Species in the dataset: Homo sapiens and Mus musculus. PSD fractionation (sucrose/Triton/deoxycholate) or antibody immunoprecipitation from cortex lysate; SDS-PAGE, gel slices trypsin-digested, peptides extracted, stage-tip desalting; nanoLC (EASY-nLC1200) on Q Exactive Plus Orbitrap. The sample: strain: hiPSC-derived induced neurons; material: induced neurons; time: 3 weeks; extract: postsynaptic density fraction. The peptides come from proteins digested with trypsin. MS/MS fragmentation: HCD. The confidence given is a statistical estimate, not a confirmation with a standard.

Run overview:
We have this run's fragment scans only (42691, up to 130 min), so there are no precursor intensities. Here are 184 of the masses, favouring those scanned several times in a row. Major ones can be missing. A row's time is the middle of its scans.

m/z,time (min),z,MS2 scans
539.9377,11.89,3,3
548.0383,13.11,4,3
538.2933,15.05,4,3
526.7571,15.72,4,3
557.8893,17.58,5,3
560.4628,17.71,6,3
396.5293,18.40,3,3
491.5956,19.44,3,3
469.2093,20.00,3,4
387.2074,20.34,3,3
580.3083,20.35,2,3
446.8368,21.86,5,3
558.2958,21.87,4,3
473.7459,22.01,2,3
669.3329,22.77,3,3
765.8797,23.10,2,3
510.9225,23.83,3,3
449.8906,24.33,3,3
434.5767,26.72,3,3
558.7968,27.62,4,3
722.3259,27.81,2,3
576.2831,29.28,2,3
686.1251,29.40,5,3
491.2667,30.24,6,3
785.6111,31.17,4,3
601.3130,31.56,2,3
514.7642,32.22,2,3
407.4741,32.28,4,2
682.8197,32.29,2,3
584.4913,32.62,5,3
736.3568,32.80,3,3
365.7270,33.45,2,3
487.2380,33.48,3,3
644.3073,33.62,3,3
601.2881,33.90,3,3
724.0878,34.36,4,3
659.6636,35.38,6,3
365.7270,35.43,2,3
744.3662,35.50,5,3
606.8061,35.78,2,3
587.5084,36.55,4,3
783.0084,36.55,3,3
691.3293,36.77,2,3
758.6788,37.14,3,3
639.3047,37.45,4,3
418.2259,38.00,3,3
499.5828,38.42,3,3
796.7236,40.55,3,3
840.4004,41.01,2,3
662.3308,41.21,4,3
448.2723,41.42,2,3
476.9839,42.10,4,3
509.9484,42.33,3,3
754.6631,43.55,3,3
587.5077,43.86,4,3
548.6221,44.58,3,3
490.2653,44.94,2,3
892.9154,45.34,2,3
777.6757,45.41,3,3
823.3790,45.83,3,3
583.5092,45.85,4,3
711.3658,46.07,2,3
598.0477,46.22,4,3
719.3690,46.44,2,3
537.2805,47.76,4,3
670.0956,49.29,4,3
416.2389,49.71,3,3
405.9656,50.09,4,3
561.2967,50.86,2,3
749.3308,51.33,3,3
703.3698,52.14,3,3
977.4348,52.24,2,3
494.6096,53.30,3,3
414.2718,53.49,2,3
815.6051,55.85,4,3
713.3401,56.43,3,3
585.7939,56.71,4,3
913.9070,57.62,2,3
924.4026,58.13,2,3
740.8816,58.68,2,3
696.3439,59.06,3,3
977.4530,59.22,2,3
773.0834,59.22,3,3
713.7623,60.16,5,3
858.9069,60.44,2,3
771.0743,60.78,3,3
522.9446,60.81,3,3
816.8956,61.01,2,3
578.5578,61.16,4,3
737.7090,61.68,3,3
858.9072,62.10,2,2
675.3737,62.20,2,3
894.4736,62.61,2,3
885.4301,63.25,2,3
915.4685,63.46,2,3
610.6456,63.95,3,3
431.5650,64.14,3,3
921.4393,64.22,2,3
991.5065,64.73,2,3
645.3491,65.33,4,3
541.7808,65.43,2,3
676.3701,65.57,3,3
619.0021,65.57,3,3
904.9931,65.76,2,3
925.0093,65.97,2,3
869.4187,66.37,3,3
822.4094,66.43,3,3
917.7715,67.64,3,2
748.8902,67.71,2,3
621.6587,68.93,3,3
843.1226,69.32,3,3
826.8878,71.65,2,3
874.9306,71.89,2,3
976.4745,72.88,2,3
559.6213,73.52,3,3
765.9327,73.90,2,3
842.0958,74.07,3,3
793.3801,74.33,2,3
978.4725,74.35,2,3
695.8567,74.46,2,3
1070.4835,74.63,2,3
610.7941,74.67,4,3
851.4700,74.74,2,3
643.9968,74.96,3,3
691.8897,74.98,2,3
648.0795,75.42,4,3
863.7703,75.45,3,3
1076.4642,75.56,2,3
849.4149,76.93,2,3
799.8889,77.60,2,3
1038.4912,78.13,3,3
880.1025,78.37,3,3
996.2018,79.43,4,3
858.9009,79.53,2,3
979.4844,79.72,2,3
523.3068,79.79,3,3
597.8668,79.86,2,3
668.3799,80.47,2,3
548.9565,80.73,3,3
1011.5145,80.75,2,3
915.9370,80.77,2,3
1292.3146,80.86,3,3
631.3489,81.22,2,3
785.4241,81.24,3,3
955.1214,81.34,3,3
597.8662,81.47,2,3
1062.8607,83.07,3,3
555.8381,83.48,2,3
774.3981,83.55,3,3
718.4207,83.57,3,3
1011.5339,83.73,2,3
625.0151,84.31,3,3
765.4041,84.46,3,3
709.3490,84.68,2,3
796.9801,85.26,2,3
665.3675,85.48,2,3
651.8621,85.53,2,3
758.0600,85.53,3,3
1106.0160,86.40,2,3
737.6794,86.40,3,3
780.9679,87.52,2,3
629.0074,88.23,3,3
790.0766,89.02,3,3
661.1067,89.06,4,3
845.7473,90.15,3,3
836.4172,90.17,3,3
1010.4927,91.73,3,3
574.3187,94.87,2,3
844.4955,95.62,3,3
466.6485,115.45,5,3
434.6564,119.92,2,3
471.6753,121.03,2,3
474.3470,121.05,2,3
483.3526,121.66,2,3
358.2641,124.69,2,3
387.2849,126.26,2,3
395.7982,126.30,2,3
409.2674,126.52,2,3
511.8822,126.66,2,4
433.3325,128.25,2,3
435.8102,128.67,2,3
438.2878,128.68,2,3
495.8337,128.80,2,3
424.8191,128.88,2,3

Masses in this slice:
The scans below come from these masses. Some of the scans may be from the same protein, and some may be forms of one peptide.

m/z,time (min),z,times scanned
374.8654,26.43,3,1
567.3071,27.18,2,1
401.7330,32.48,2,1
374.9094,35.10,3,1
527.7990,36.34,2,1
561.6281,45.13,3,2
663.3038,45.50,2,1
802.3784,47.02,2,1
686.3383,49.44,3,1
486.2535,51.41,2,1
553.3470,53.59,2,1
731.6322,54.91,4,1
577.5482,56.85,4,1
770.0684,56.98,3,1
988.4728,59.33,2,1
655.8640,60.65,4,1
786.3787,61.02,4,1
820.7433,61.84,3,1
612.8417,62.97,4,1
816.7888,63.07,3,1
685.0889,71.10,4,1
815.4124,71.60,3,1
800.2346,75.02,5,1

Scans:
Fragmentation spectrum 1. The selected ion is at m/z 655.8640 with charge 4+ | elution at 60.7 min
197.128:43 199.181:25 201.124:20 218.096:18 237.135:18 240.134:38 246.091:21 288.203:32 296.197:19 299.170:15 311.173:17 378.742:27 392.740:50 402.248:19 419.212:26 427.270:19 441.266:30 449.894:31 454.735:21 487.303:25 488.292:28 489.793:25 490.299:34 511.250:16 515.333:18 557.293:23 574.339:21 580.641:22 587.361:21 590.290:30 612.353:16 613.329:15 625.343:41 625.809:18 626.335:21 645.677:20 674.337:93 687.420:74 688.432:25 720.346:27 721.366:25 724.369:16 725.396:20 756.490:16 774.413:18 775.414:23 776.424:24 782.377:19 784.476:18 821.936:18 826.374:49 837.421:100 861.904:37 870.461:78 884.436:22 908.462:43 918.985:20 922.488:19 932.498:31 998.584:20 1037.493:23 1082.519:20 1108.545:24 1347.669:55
Marked peaks: {"y2 +LR": 288.203, "y5 +HAE": 625.343, "y7 +PD": 837.421, "y7++": 419.212, "y8 +A": 908.462, "y8++": 454.735, "y9 +E": 1037.493, "y10 +A": 1108.545, "y11++ +A": 590.290, "y12++ +A": 625.809, "y13 +P": 1347.669, "y13++": 674.337, "y13+++": 449.894, "y16++ +PVV": 821.936, "y17++ +P": 870.461, "y17+++": 580.641, "y18++ +P": 918.985, "b5": 574.339, "b6 +L": 687.420, "b7 +P": 784.476, "b7++": 392.740, "b8++ +P": 441.266, "b9++ +P": 489.793, "int PV": 197.128, "int PAA": 240.134, "int PVV": 296.197, "int GQL": 299.170, "int PAAA": 311.173, "int KGQL": 427.270, "int PAAAEA": 511.250, "int PPPPVV": 587.361}
Call: FKGQLLPPPPVVPAAAEAPDHAELR
ID confidence: 99%

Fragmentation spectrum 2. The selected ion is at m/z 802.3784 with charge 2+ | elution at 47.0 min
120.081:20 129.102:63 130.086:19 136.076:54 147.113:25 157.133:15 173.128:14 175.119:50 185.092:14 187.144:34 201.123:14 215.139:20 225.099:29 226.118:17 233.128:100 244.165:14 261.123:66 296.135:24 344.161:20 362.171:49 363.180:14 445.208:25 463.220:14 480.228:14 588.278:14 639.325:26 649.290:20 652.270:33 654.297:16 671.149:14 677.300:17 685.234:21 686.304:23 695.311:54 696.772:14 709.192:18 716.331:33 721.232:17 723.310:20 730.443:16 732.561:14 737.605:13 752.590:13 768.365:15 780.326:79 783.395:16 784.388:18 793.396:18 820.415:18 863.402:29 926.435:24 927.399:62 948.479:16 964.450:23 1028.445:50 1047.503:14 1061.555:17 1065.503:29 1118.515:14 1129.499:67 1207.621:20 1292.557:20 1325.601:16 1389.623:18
Marked peaks: {"y1 +R": 175.119, "y4 +M(+15.99)AS": 480.228, "y6 +GD": 652.270, "y7 +A": 723.310, "y8 +G": 780.326, "y9 +F": 927.399, "y10 +T": 1028.445, "y11 +T": 1129.499, "y12 +Y": 1292.557, "y13 +P": 1389.623, "y13++": 695.311, "b2 +LT": 215.139, "y6-CH4SO": 588.278, "y8-CH4SO": 716.331, "y9-CH4SO": 863.402, "y10-CH4SO": 964.450, "y11-CH4SO": 1065.503, "y13-H2O++": 686.304, "a2": 187.144, "int TPY-H2O": 344.161, "int TPY": 362.171, "int TPYT": 463.220, "immonium F": 120.081, "immonium Y": 136.076}
Call: LTPYTTFGAGDM(+15.99)ASR
ID confidence: 99%

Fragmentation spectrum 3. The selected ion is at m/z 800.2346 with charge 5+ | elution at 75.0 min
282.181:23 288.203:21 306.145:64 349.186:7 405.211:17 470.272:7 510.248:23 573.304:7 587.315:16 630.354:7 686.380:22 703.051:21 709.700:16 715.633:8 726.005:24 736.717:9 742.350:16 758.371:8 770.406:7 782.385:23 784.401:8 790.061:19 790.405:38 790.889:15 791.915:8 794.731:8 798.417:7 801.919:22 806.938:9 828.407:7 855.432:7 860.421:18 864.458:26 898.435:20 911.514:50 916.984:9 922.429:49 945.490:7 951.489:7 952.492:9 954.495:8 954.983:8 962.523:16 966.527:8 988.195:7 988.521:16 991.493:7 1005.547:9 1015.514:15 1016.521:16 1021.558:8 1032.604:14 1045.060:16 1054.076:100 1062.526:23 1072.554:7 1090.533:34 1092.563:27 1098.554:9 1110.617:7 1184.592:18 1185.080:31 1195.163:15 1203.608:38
Marked peaks: {"y4": 470.272, "y16++": 911.514, "y18++ +ST": 1005.547, "y19++ +P": 1054.076, "y19+++": 703.051, "y20++ +L": 1110.617, "b3 +SFA": 306.145, "b4 +V": 405.211, "b6 +PA": 573.304, "b7 +I": 686.380, "y8-NH3": 954.495, "y19-H2O++": 1045.060, "int PAI": 282.181, "int PPPG": 349.186}
Call: SFAVPAIPPPGPPTYDPALPSTPLLSQQALNHHIHSVK with an M+2 precursor
ID confidence: 60%

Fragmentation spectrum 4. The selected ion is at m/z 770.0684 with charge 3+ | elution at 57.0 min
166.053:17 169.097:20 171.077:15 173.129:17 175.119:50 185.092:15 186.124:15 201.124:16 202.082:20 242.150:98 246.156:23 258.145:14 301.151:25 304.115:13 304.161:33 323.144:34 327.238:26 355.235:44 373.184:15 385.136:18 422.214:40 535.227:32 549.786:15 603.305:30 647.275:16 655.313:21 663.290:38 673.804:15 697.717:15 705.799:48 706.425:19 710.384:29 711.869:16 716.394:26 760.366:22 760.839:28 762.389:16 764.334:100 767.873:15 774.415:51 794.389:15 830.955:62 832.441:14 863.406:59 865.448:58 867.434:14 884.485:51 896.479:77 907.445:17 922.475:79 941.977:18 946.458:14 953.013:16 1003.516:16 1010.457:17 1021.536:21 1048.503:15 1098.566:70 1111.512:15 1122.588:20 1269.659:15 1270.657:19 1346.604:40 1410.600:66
Marked peaks: {"y1 +R": 175.119, "y12++": 710.384, "y13++ +Q": 774.415, "y14++ +L": 830.955, "y15++ +M": 896.479, "y16++ +L": 953.013, "b6": 647.275, "b7 +L": 760.366, "b4-H2O": 385.136}
Call: EGDTLMLQC(+57.02)LVTGHPRPQVR with an M+1 precursor
ID confidence: 90%

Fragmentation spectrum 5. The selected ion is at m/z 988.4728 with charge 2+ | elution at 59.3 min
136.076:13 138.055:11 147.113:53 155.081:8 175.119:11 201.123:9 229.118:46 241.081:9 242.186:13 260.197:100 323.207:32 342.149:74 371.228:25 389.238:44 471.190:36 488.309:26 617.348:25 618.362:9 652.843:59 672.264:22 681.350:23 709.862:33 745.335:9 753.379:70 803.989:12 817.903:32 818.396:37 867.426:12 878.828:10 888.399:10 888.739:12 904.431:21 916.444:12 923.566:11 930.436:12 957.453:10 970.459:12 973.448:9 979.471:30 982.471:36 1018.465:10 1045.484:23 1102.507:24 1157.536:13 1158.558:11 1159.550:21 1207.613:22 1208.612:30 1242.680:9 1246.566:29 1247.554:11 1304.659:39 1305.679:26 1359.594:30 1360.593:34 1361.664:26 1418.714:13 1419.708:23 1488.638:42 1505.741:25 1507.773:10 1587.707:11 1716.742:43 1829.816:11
Marked peaks: {"y1 +K": 147.113, "y2 +L": 260.197, "y3 +E": 389.238, "y4 +V": 488.309, "y5 +E": 617.348, "y8 +YSD": 982.471, "y10 +PK": 1207.613, "y11 +P": 1304.659, "y11++": 652.843, "y12++ +G": 681.350, "y13 +G": 1418.714, "y13++": 709.862, "y14 +S": 1505.741, "y14++": 753.379, "y15++ +E": 817.903, "y16++ +V": 867.426, "b3 +C(+39.99)VV": 342.149, "b4 +E": 471.190, "b7 +SGG": 672.264, "b11": 1157.536, "b13 +SD": 1359.594, "b14 +E": 1488.638, "b15 +V": 1587.707, "b16 +E": 1716.742, "b17 +L": 1829.816, "y2-H2O": 242.186, "y3-H2O": 371.228, "parent-H2O++": 979.471, "int GP": 155.081, "int VE-CO": 201.123, "int VE": 229.118, "int PPK": 323.207, "immonium Y": 136.076, "y10 isotope": 1208.612, "b13 isotope": 1360.593}
Call: C(+39.99)VVESGGPPKYSDEVELK
ID confidence: 75%

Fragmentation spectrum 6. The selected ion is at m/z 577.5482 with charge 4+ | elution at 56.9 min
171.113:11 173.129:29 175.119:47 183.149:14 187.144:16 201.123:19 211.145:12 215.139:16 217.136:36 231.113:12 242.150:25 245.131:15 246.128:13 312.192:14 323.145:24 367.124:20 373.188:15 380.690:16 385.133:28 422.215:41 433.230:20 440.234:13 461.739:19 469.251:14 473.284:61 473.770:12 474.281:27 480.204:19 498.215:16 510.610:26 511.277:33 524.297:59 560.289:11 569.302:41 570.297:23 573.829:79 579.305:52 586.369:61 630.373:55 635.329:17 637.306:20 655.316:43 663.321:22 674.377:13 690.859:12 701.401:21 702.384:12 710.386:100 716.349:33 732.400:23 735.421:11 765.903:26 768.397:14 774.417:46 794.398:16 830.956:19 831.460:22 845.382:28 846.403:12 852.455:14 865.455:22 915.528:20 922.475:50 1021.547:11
Marked peaks: {"y1 +R": 175.119, "y8++": 473.770, "y9++ +T": 524.297, "y10++ +V": 573.829, "y11++ +L": 630.373, "y12++ +C(+57.02)": 710.386, "y13++ +Q": 774.417, "y14++ +L": 830.956, "y6-NH3": 735.421, "y13-NH3++": 765.903, "b4-H2O": 385.133, "b5-H2O": 498.215, "int MLQ": 373.188, "y14++ isotope": 831.460}
Call: EGDTLMLQC(+57.02)LVTGHPRPQVR
ID confidence: 90%
Likely also present: GQHVPGSPFQFTVGPLGEGGAHK (4+), giving b3 323.145, b4 422.215, y5 469.251, y7 655.316, b7 663.321, y8 768.397, y9 865.455, y10 922.475, y11 1021.547

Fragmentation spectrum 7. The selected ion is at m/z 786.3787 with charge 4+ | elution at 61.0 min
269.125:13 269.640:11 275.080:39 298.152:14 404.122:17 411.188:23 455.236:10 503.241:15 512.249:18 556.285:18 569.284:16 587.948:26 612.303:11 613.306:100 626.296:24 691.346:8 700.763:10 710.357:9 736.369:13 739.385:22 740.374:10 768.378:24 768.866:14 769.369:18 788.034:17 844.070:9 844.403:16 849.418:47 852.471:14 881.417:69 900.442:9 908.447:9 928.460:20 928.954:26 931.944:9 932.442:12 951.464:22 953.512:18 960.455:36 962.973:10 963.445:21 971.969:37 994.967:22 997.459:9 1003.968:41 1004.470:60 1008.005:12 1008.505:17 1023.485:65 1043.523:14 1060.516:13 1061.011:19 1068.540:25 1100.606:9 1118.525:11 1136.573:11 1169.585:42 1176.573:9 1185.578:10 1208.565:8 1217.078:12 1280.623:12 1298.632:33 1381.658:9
Marked peaks: {"y12++": 768.378, "y14++ +PE": 881.417, "y14+++": 587.948, "y15++ +T": 931.944, "y16++ +G": 960.455, "y17++ +S": 1003.968, "y18++ +I": 1060.516, "y21++ +PTD": 1217.078, "y22+++ +P": 844.070, "b4": 455.236, "b5 +T": 556.285, "b6 +G": 613.306, "b7 +P": 710.357, "b10 +PTD": 1023.485, "b10++": 512.249, "b11 +I": 1136.573, "b12++ +S": 612.303, "b13 +G": 1280.623, "b14 +T": 1381.658, "b14++": 691.346, "y10-NH3": 1298.632, "y12-CH4SO++": 736.369, "y14-CH4SO++": 849.418, "y16-CH4SO++": 928.460, "y17-CH4SO++": 971.969, "y17-H2O++": 994.967, "y21-NH3++": 1208.565, "b5-H2O++": 269.640, "b6-H2O++": 298.152, "b10-H2O++": 503.241, "int PPTD": 411.188, "y22+++ isotope": 844.403, "y16-CH4SO++ isotope": 928.954, "y15++ isotope": 932.442, "y17++ isotope": 1004.470, "y18++ isotope": 1061.011}
Call: RSPNTGPPTDISGTPEGYYM(+15.99)FIETSRPR
ID confidence: 90%

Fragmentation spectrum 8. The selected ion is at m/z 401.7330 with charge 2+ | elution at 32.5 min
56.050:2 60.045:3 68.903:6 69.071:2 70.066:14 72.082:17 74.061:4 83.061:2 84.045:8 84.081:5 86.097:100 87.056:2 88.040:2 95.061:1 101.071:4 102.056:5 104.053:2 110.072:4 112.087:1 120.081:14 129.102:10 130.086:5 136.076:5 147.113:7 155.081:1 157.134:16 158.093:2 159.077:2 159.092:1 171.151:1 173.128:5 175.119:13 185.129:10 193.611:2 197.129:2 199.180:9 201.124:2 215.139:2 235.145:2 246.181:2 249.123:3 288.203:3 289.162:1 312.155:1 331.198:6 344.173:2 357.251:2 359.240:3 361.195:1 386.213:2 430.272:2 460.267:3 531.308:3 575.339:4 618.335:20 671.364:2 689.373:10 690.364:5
Marked peaks: {"y1 +R": 175.119, "y2 +W": 361.195, "y3 +V": 460.267, "y4 +A": 531.308, "y5 +S": 618.335, "y6 +A": 689.373, "b2 +IA": 185.129, "y1-NH3": 158.093, "y2-NH3": 344.173, "y6-H2O": 671.364, "a2": 157.134, "int AS": 159.077, "immonium S": 60.045, "immonium V": 72.082, "immonium L/I": 86.097, "immonium R-NH3": 112.087, "immonium W": 159.092}
Call: IASAVWR
ID confidence: 99%

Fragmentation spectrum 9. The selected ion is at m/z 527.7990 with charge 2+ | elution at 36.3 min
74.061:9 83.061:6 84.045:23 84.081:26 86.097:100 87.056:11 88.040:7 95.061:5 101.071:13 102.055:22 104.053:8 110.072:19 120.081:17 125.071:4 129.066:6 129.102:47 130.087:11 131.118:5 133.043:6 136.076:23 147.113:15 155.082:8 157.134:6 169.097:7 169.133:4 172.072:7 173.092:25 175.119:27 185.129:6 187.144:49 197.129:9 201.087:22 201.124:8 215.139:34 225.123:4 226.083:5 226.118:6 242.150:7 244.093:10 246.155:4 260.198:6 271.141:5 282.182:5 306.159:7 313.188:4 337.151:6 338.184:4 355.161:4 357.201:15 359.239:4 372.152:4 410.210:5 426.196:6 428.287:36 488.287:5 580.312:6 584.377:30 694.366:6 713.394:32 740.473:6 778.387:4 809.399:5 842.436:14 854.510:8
Marked peaks: {"y1 +K": 147.113, "y2 +I": 260.198, "y4 +PA": 428.287, "y6 +GV": 584.377, "y8 +GV": 740.473, "y9 +N": 854.510, "b2 +AE": 201.087, "b4 +NG": 372.152, "y1-H2O": 129.102, "y1-NH3": 130.087, "a2": 173.092, "int NGV": 271.141, "int PAI": 282.182, "int GVGV": 313.188, "immonium E-H2O": 84.045, "immonium K-NH3": 84.081, "immonium L/I": 86.097, "immonium N": 87.056, "immonium E": 102.055}
Call: AENGVGVPAIK
ID confidence: 99%

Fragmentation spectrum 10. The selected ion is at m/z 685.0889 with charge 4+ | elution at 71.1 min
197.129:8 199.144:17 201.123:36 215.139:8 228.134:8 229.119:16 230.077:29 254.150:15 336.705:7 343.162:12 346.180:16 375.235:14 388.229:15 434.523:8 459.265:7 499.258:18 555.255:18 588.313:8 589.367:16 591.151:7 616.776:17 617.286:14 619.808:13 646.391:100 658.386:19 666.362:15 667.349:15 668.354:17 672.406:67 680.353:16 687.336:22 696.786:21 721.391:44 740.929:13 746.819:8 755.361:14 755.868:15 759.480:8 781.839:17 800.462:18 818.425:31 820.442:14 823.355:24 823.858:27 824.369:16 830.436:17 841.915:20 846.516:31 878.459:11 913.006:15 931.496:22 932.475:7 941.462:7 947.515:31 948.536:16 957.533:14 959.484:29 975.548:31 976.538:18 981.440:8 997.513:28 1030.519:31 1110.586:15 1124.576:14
Marked peaks: {"y3 +ISR": 375.235, "y5 +TI": 589.367, "y6 +G": 646.391, "y7 +L": 759.480, "y8 +S": 846.516, "y9 +E": 975.548, "b10++": 616.776, "b11++ +C(+57.02)": 696.786, "b13++ +VA": 781.839, "y9-H2O": 957.533, "b14-H2O++": 823.355, "b14-NH3++": 823.858}
Call: HNKPDEGYYQC(+57.02)VATVESLGTIISR
ID confidence: 90%

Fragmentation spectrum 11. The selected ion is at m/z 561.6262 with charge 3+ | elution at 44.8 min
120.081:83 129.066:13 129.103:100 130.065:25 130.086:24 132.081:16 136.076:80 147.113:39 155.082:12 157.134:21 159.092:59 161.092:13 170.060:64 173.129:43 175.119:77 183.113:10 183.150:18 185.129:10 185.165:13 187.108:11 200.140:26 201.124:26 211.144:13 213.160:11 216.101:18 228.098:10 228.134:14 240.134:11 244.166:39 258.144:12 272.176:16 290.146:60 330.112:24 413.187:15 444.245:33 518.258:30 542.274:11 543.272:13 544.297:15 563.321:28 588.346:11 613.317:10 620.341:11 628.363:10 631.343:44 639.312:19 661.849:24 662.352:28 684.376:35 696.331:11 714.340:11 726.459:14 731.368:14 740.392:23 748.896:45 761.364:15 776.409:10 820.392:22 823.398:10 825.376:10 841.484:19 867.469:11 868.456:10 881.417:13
Marked peaks: {"y1 +R": 175.119, "y2 +D": 290.146, "y4 +LD": 518.258, "y5 +L": 631.343, "y7 +PL": 841.484, "y9++ +RQ": 563.321, "y10++ +N": 620.341, "y11++ +Q": 684.376, "y12++ +E": 748.896, "b5": 714.340, "y12-NH3++": 740.392, "b5-H2O": 696.331, "b6-NH3": 825.376, "b6-NH3++": 413.187, "immonium W": 159.092}
Call: WEQNRQPLLLDDR
ID confidence: 99%

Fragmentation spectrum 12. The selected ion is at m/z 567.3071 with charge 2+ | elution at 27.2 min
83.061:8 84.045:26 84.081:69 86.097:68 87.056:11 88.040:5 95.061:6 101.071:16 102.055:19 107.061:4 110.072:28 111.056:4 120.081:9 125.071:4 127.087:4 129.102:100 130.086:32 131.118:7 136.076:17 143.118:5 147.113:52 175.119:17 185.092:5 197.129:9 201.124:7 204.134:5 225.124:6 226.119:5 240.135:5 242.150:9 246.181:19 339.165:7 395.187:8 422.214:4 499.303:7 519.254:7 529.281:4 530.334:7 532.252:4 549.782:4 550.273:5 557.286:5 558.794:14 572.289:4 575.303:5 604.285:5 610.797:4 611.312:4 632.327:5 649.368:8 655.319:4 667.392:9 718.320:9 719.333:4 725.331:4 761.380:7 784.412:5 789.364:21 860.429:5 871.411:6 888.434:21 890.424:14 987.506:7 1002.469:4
Marked peaks: {"y1 +K": 147.113, "y2 +V": 246.181, "y5 +NAV": 530.334, "y6 +H": 667.392, "b2 +(-17.03)-QL": 225.124, "b3 +N": 339.165, "b5 +QH": 604.285, "b6 +N": 718.320, "b7 +A": 789.364, "b7++": 395.187, "b8 +V": 888.434, "b9 +V": 987.506, "y1-H2O": 129.102, "y1-NH3": 130.086, "b8-NH3": 871.411, "a1": 84.045, "a2": 197.129, "parent-NH3++": 558.794, "int HNAV": 422.214, "immonium K-NH3": 84.081, "immonium L/I": 86.097, "immonium N": 87.056, "immonium Q": 101.071, "immonium H": 110.072}
Call: (-17.03)-QLNQHNAVVK
ID confidence: 99%

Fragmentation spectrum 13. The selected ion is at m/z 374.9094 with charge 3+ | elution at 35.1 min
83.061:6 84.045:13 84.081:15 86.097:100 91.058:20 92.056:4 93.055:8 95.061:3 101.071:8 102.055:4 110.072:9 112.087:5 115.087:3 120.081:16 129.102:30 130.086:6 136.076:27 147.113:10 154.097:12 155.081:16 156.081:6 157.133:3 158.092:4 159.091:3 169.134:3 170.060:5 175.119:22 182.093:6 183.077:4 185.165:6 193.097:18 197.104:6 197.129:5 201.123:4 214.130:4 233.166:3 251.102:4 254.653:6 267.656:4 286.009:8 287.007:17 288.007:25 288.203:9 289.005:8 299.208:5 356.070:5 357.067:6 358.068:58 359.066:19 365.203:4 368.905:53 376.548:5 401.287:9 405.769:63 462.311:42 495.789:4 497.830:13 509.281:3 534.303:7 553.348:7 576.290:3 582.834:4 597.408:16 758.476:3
Marked peaks: {"y1 +R": 175.119, "y2 +L": 288.203, "y3 +L": 401.287, "y5 +PV": 597.408, "y5++": 299.208, "y7++ +GR": 405.769, "y8++ +L": 462.311, "y9++ +A": 497.830, "y1-NH3": 158.092, "b2-H2O": 182.093, "b2-NH3": 183.077, "b5-NH3": 509.281, "b5-H2O++": 254.653, "a1": 101.071, "parent-H2O+++": 368.905, "int PV-CO": 169.134, "int PV": 197.129, "int GR": 214.130, "immonium Q-NH3": 84.045, "immonium L/I": 86.097, "immonium R-NH3": 112.087}
Call: QALGRPVLLR
ID confidence: 99%

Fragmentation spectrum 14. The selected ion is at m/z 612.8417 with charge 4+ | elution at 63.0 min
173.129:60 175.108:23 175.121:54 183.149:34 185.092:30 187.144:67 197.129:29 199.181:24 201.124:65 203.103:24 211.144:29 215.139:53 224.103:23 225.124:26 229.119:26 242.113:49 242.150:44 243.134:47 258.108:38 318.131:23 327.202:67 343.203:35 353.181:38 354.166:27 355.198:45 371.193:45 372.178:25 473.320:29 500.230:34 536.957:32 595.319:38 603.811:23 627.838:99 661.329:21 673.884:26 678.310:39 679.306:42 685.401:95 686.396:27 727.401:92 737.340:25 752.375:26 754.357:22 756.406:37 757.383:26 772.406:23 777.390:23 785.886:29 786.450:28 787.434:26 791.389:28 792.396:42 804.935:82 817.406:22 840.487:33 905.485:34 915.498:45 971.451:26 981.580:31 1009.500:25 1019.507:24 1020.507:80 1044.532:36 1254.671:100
Marked peaks: {"y1 +R": 175.121, "y4 +GKL": 473.320, "y6 +PD": 685.401, "y7 +T": 786.450, "y8 +E": 915.498, "y9 +E": 1044.532, "y11 +PL": 1254.671, "y11++": 627.838, "y14++ +SGL": 756.406, "y15++ +P": 804.935, "y15+++": 536.957, "b3 +VDK": 343.203, "b7": 727.401, "b8 +L": 840.487, "b7-H2O++": 355.198, "int PSG-H2O": 224.103, "int PSG": 242.113, "int LEE-H2O": 354.166, "int LEE": 372.178}
Call: VDKEAALLPSGLPLEETPDGKLR
ID confidence: 99%

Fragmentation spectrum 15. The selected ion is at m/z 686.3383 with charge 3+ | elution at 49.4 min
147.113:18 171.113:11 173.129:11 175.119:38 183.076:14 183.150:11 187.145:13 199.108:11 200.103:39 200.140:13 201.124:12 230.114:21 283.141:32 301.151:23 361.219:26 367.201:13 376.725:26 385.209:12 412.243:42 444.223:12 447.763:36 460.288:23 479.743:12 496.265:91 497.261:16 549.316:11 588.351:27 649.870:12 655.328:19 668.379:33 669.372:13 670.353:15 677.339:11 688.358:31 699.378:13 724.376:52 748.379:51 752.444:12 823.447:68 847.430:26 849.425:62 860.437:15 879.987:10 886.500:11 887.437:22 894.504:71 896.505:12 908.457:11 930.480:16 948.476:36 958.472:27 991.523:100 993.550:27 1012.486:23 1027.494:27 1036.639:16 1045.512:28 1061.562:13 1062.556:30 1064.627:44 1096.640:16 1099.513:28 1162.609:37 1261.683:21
Marked peaks: {"y1 +R": 175.119, "y3 +SV": 361.219, "y4 +V": 460.288, "y5 +Q": 588.351, "y6 +C(+57.02)": 748.379, "y7 +T": 849.425, "y8 +Y": 1012.486, "y9 +S": 1099.513, "b6": 724.376, "b7 +Y": 887.437, "b7++": 444.223, "b8 +A": 958.472, "b8++": 479.743, "b9 +S": 1045.512, "b9-H2O": 1027.494, "a2": 200.140, "a8": 930.480}
Call: NLRPQDYASYTC(+57.02)QVSVR
ID confidence: 99%

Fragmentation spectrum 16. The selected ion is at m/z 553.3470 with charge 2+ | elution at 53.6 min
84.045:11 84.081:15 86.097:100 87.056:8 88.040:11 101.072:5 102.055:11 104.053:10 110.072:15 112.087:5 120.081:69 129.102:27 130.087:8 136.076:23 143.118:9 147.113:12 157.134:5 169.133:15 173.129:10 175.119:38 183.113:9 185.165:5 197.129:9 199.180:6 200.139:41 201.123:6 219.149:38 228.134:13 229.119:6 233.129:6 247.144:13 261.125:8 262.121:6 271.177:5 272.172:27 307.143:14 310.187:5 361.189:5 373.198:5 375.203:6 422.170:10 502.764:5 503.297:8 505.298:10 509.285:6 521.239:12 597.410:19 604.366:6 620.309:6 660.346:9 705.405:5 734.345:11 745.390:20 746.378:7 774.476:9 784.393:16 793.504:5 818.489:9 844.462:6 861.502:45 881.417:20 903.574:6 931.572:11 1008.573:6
Marked peaks: {"y1 +R": 175.119, "y5": 597.410, "b5": 509.285, "b7 +PV": 705.405, "b8 +L": 818.489, "b9 +L": 931.572, "y2-NH3": 271.177, "y7-NH3": 793.504, "a1": 84.045, "a9": 903.574, "immonium L/I": 86.097, "immonium Q": 101.072, "immonium R-NH3": 112.087}
Call: (-17.03)-QALGRPVLLR
ID confidence: 90%

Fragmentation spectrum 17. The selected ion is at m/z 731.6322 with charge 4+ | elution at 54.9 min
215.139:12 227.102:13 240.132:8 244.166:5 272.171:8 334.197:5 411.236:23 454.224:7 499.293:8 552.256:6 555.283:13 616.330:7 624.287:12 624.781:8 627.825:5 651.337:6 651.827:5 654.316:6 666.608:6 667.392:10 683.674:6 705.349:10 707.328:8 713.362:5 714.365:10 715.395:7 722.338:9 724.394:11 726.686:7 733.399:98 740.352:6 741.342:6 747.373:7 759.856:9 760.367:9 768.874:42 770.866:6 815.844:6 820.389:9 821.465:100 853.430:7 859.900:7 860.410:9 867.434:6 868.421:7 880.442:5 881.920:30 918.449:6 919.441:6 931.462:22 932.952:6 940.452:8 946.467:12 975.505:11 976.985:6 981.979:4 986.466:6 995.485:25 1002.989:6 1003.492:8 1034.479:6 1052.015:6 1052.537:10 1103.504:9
Marked peaks: {"y4": 499.293, "y6 +PA": 667.392, "y6++": 334.197, "y8 +PG": 821.465, "y8++": 411.236, "b13++": 654.316, "b15++ +TQ": 768.874, "b17++ +PE": 881.920, "b18++ +V": 931.462, "b19++ +Q": 995.485, "b20++ +L": 1052.015, "b15-H2O++": 759.856, "b15-NH3++": 760.367, "b19-H2O++": 986.466}
Call: HGSGESSAPLRVETQPEVQLPGPAPNLR
ID confidence: 45%
Could also be: HGSGESSAPLRVETQPEVQLPGPAPNIR [45%]
Mass alone cannot separate the I and L versions.

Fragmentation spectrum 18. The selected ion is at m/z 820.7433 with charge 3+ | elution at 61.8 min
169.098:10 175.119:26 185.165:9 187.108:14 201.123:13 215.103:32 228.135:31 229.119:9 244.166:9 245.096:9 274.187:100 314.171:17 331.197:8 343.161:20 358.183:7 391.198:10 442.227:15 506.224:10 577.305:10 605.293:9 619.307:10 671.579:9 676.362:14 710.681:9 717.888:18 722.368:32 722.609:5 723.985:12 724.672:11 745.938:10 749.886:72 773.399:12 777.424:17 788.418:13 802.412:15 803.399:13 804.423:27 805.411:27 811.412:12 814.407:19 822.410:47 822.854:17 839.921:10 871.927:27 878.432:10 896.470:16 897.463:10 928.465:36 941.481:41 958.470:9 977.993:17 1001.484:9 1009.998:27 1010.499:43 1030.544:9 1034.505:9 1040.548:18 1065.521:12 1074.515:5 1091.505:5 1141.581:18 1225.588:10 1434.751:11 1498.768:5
Marked peaks: {"y1 +R": 175.119, "y2 +V": 274.187, "y6": 676.362, "y7 +Q": 804.423, "y8 +H": 941.481, "y9 +V": 1040.548, "y13": 1498.768, "y13++": 749.886, "y14++ +E": 814.407, "y15++ +D": 871.927, "y16++ +L": 928.465, "y17++ +Y": 1009.998, "b2 +VD": 215.103, "b3 +V": 314.171, "b4 +Q": 442.227, "b5 +Y": 605.293, "y13-CH4SO++": 717.888, "y14-H2O++": 805.411, "y15-CH4SO++": 839.921, "y16-CH4SO++": 896.470, "y17-CH4SO++": 977.993, "y17-NH3++": 1001.484, "y18-NH3++": 1065.521, "a2": 187.108, "int TV": 201.123, "int VQ": 228.135, "int LD": 229.119, "int PM(+15.99)": 245.096, "int DVQ": 343.161, "int VQY": 391.198, "int DVQY": 506.224, "y17++ isotope": 1010.499}
Call: VDVQYLDEPM(+15.99)LTVHQTVSDVR
ID confidence: 99%

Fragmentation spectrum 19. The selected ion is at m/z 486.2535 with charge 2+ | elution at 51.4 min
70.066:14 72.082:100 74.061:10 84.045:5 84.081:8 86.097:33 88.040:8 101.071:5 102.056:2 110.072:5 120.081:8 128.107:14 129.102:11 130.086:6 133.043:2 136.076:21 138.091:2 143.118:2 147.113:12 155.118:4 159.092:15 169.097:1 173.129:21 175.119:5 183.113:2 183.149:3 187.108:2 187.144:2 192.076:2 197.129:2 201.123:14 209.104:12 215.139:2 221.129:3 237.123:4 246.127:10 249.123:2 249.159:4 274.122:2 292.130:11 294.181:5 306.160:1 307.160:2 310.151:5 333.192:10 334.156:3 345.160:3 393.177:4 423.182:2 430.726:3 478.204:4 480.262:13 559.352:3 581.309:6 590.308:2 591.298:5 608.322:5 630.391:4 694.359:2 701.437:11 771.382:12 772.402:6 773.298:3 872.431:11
Marked peaks: {"y1 +K": 147.113, "y2 +F": 294.181, "y3 +W": 480.262, "y4 +Q": 608.322, "y5 +Y": 771.382, "y6 +T": 872.431, "b2 +VT": 201.123, "y1-H2O": 129.102, "y1-NH3": 130.086, "y4-H2O": 590.308, "y4-NH3": 591.298, "b2-H2O": 183.113, "a2": 173.129, "int YQ": 292.130, "int WF-CO": 306.160, "int WF": 334.156, "int TYQ": 393.177, "immonium V": 72.082, "immonium T": 74.061, "immonium Q-NH3": 84.045, "immonium K-NH3": 84.081, "immonium Q": 101.071, "immonium F": 120.081, "immonium Y": 136.076, "immonium W": 159.092}
Call: VTYQWFK
ID confidence: 99%

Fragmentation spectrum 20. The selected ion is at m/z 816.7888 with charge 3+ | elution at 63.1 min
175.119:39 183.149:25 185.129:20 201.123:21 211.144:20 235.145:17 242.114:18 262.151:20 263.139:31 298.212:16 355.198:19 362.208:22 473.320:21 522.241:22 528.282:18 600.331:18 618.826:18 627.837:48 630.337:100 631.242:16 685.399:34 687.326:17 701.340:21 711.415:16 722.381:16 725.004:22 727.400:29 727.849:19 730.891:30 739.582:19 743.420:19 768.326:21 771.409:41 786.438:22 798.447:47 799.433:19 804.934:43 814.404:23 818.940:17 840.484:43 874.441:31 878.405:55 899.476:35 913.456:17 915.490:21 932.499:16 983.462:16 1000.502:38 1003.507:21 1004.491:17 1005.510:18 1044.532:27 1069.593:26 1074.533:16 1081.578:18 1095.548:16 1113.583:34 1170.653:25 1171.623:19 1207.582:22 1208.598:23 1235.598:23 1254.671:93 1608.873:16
The same neutral mass as scan 14, in a different charge state and at about the same time. The peaks in common include scan 14's y1, y4, y6, y8, y9, y11, y11++ and y15++.
Marked peaks: {"y1 +R": 175.119, "y4 +GKL": 473.320, "y6 +PD": 685.399, "y8 +ET": 915.490, "y9 +E": 1044.532, "y11 +PL": 1254.671, "y11++": 627.837, "y15": 1608.873, "y15++": 804.934, "b7": 727.400, "b8 +L": 840.484, "b5-H2O++": 263.139, "b7-H2O++": 355.198, "int PSG": 242.114, "int ALL": 298.212}
Call: VDKEAALLPSGLPLEETPDGKLR
ID confidence: 90%

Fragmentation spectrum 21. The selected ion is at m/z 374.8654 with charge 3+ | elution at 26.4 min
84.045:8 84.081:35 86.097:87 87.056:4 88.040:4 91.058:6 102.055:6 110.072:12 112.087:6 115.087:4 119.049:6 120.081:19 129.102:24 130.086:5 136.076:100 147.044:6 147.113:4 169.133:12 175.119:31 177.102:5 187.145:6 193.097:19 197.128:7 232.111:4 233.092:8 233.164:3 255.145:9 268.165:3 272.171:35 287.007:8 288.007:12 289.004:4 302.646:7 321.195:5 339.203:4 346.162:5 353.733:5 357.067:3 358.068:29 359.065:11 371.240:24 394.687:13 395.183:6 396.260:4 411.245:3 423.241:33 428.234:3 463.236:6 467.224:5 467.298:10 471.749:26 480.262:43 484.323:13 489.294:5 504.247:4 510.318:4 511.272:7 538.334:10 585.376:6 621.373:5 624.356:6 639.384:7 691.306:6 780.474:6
Marked peaks: {"y1 +R": 175.119, "y2 +P": 272.171, "y5++ +NVR": 321.195, "y7++ +GF": 423.241, "y8++ +N": 480.262, "y2-NH3": 255.145, "y3-NH3": 411.245, "y4-NH3": 510.318, "y5-NH3": 624.356, "y8-NH3++": 471.749, "immonium N": 87.056, "immonium R-NH3": 112.087, "immonium F": 120.081, "immonium Y": 136.076}
Call: YNGFNVRPR
ID confidence: 99%
Likely also present: KPVAAATIVPR (3+), giving y3 371.240, b4 396.260, b5 467.298, y4 484.323, b6 538.334, b7 639.384

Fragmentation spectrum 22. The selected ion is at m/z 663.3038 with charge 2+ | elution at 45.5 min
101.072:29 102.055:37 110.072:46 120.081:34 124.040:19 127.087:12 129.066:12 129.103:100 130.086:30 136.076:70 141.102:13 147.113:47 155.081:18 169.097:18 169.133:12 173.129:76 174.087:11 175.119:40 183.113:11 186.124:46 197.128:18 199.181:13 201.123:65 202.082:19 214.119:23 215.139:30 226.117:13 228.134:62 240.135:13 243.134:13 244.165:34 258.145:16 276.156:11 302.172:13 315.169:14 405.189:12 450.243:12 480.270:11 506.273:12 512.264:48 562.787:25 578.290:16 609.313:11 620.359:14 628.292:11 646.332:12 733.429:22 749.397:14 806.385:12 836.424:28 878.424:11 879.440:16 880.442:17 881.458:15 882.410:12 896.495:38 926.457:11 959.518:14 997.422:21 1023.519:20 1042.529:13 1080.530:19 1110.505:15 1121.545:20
Marked peaks: {"y1 +R": 175.119, "y3 +QF": 450.243, "y5 +AV": 620.359, "y6 +E": 749.397, "y7 +S": 836.424, "y9 +PM(+15.99)": 1080.530, "immonium Q": 101.072, "immonium E": 102.055, "immonium F": 120.081}
Call: GMGPM(+15.99)SEAVQFR
ID confidence: 55%
Could also be: GM(+15.99)GPMSEAVQFR [35%]
The peaks do not settle the modification site.

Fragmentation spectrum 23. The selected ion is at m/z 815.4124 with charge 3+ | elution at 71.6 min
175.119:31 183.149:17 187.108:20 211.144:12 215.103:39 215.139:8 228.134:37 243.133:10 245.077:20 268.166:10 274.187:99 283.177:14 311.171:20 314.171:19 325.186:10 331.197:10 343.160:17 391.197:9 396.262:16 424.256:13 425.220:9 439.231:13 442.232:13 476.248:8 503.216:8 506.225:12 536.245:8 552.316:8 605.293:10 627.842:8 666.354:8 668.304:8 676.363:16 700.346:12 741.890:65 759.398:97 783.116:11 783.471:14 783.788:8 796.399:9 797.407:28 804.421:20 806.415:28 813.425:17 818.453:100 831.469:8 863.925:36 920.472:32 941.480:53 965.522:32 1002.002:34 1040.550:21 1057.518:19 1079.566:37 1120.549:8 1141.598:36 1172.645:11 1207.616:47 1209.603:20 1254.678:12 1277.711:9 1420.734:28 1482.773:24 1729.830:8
Against scan 18, this peptide measures about 15.99 Da lighter. The peaks in common include that scan's b4, b5, y1, y2, y6, y7, y8 and y9. Shifted by that mass, divided by the ion's charge: scan 18's y13 to 1482.773, y13++ to 741.890, y14++ to 806.415, y15++ to 863.925, y16++ to 920.472.
Marked peaks: {"y1 +R": 175.119, "y2 +V": 274.187, "y4 +SD": 476.248, "y6 +TV": 676.363, "y7 +Q": 804.421, "y8 +H": 941.480, "y9 +V": 1040.550, "y10 +T": 1141.598, "y11 +L": 1254.678, "y11++": 627.842, "y13 +PM": 1482.773, "y13++": 741.890, "y14++ +E": 806.415, "y15++ +D": 863.925, "y16++ +L": 920.472, "y17++ +Y": 1002.002, "b2 +VD": 215.103, "b3 +V": 314.171, "b4 +Q": 442.232, "b5 +Y": 605.293, "y14-H2O++": 797.407, "y18-NH3++": 1057.518, "a2": 187.108, "int LT": 215.139, "int VQ": 228.134, "int DE": 245.077, "int DVQ": 343.160, "int VQY": 391.197, "int DVQY": 506.225}
Call: VDVQYLDEPMLTVHQTVSDVR
ID confidence: 99%
Likely also present: LPGGVQNFPQFSALR (2+), giving b2 211.144, b3 268.166, b4 325.186, b5 424.256, b6 552.316, b7 666.354, b8 813.425, y7 818.453, y8 965.522, y9 1079.566, y10 1207.616, y13 1420.734

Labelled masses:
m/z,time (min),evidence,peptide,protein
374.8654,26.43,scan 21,YNGFNVRPR,MDGA1
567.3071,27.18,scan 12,(-17.03)-QLNQHNAVVK,MDGA1
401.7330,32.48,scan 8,IASAVWR,MDGA1
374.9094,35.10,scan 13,QALGRPVLLR,MDGA1
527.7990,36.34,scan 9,AENGVGVPAIK,MDGA1
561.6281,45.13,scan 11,WEQNRQPLLLDDR,NEO1
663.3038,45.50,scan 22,GMGPM(+15.99)SEAVQFR (site uncertain),NEO1
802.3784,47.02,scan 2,LTPYTTFGAGDM(+15.99)ASR,MDGA1
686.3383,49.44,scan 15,NLRPQDYASYTC(+57.02)QVSVR,MDGA1
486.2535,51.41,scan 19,VTYQWFK,MDGA1
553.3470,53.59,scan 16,(-17.03)-QALGRPVLLR,MDGA1
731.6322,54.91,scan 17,HGSGESSAPLRVETQPEVQLPGPAPNLR (I or L uncertain),NEO1
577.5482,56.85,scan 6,EGDTLMLQC(+57.02)LVTGHPRPQVR,MDGA1
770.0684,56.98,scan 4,EGDTLMLQC(+57.02)LVTGHPRPQVR with an M+1 precursor,MDGA1
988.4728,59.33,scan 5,C(+39.99)VVESGGPPKYSDEVELK (uncertain),"NEO1, if the peptide is right"
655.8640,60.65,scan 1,FKGQLLPPPPVVPAAAEAPDHAELR,MDGA1
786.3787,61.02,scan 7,RSPNTGPPTDISGTPEGYYM(+15.99)FIETSRPR,MDGA1
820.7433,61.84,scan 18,VDVQYLDEPM(+15.99)LTVHQTVSDVR,MDGA1
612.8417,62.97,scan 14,VDKEAALLPSGLPLEETPDGKLR,MDGA1
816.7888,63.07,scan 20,VDKEAALLPSGLPLEETPDGKLR,MDGA1
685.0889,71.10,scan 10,HNKPDEGYYQC(+57.02)VATVESLGTIISR,NEO1
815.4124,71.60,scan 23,VDVQYLDEPMLTVHQTVSDVR,MDGA1
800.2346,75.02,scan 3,SFAVPAIPPPGPPTYDPALPSTPLLSQQALNHHIHSVK with an M+2 precursor (uncertain),"NEO1, if the peptide is right"

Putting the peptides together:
- Scans 1, 2, 4, 6, 7, 8, 9, 12, 13, 14, 15, 16, 18, 19, 20, 21 and 23: 13 peptides of MAM domain-containing glycosylphosphatidylinositol anchor protein 1 (MDGA1, Q8NFP4). These scans cover residues 52-71, 110-120, 124-144, 203-219, 367-373, 478-500, 519-527, 550-559, 570-601, 682-691, 721-735 and 785-812 of its 955 residues.
- Scans 10, 11, 17 and 22: 4 peptides of Neogenin (NEO1, Q92859). These scans cover residues 119-142, 185-197, 519-546 and 1039-1050 of its 1461 residues. Scans 3 and 5 may belong here too.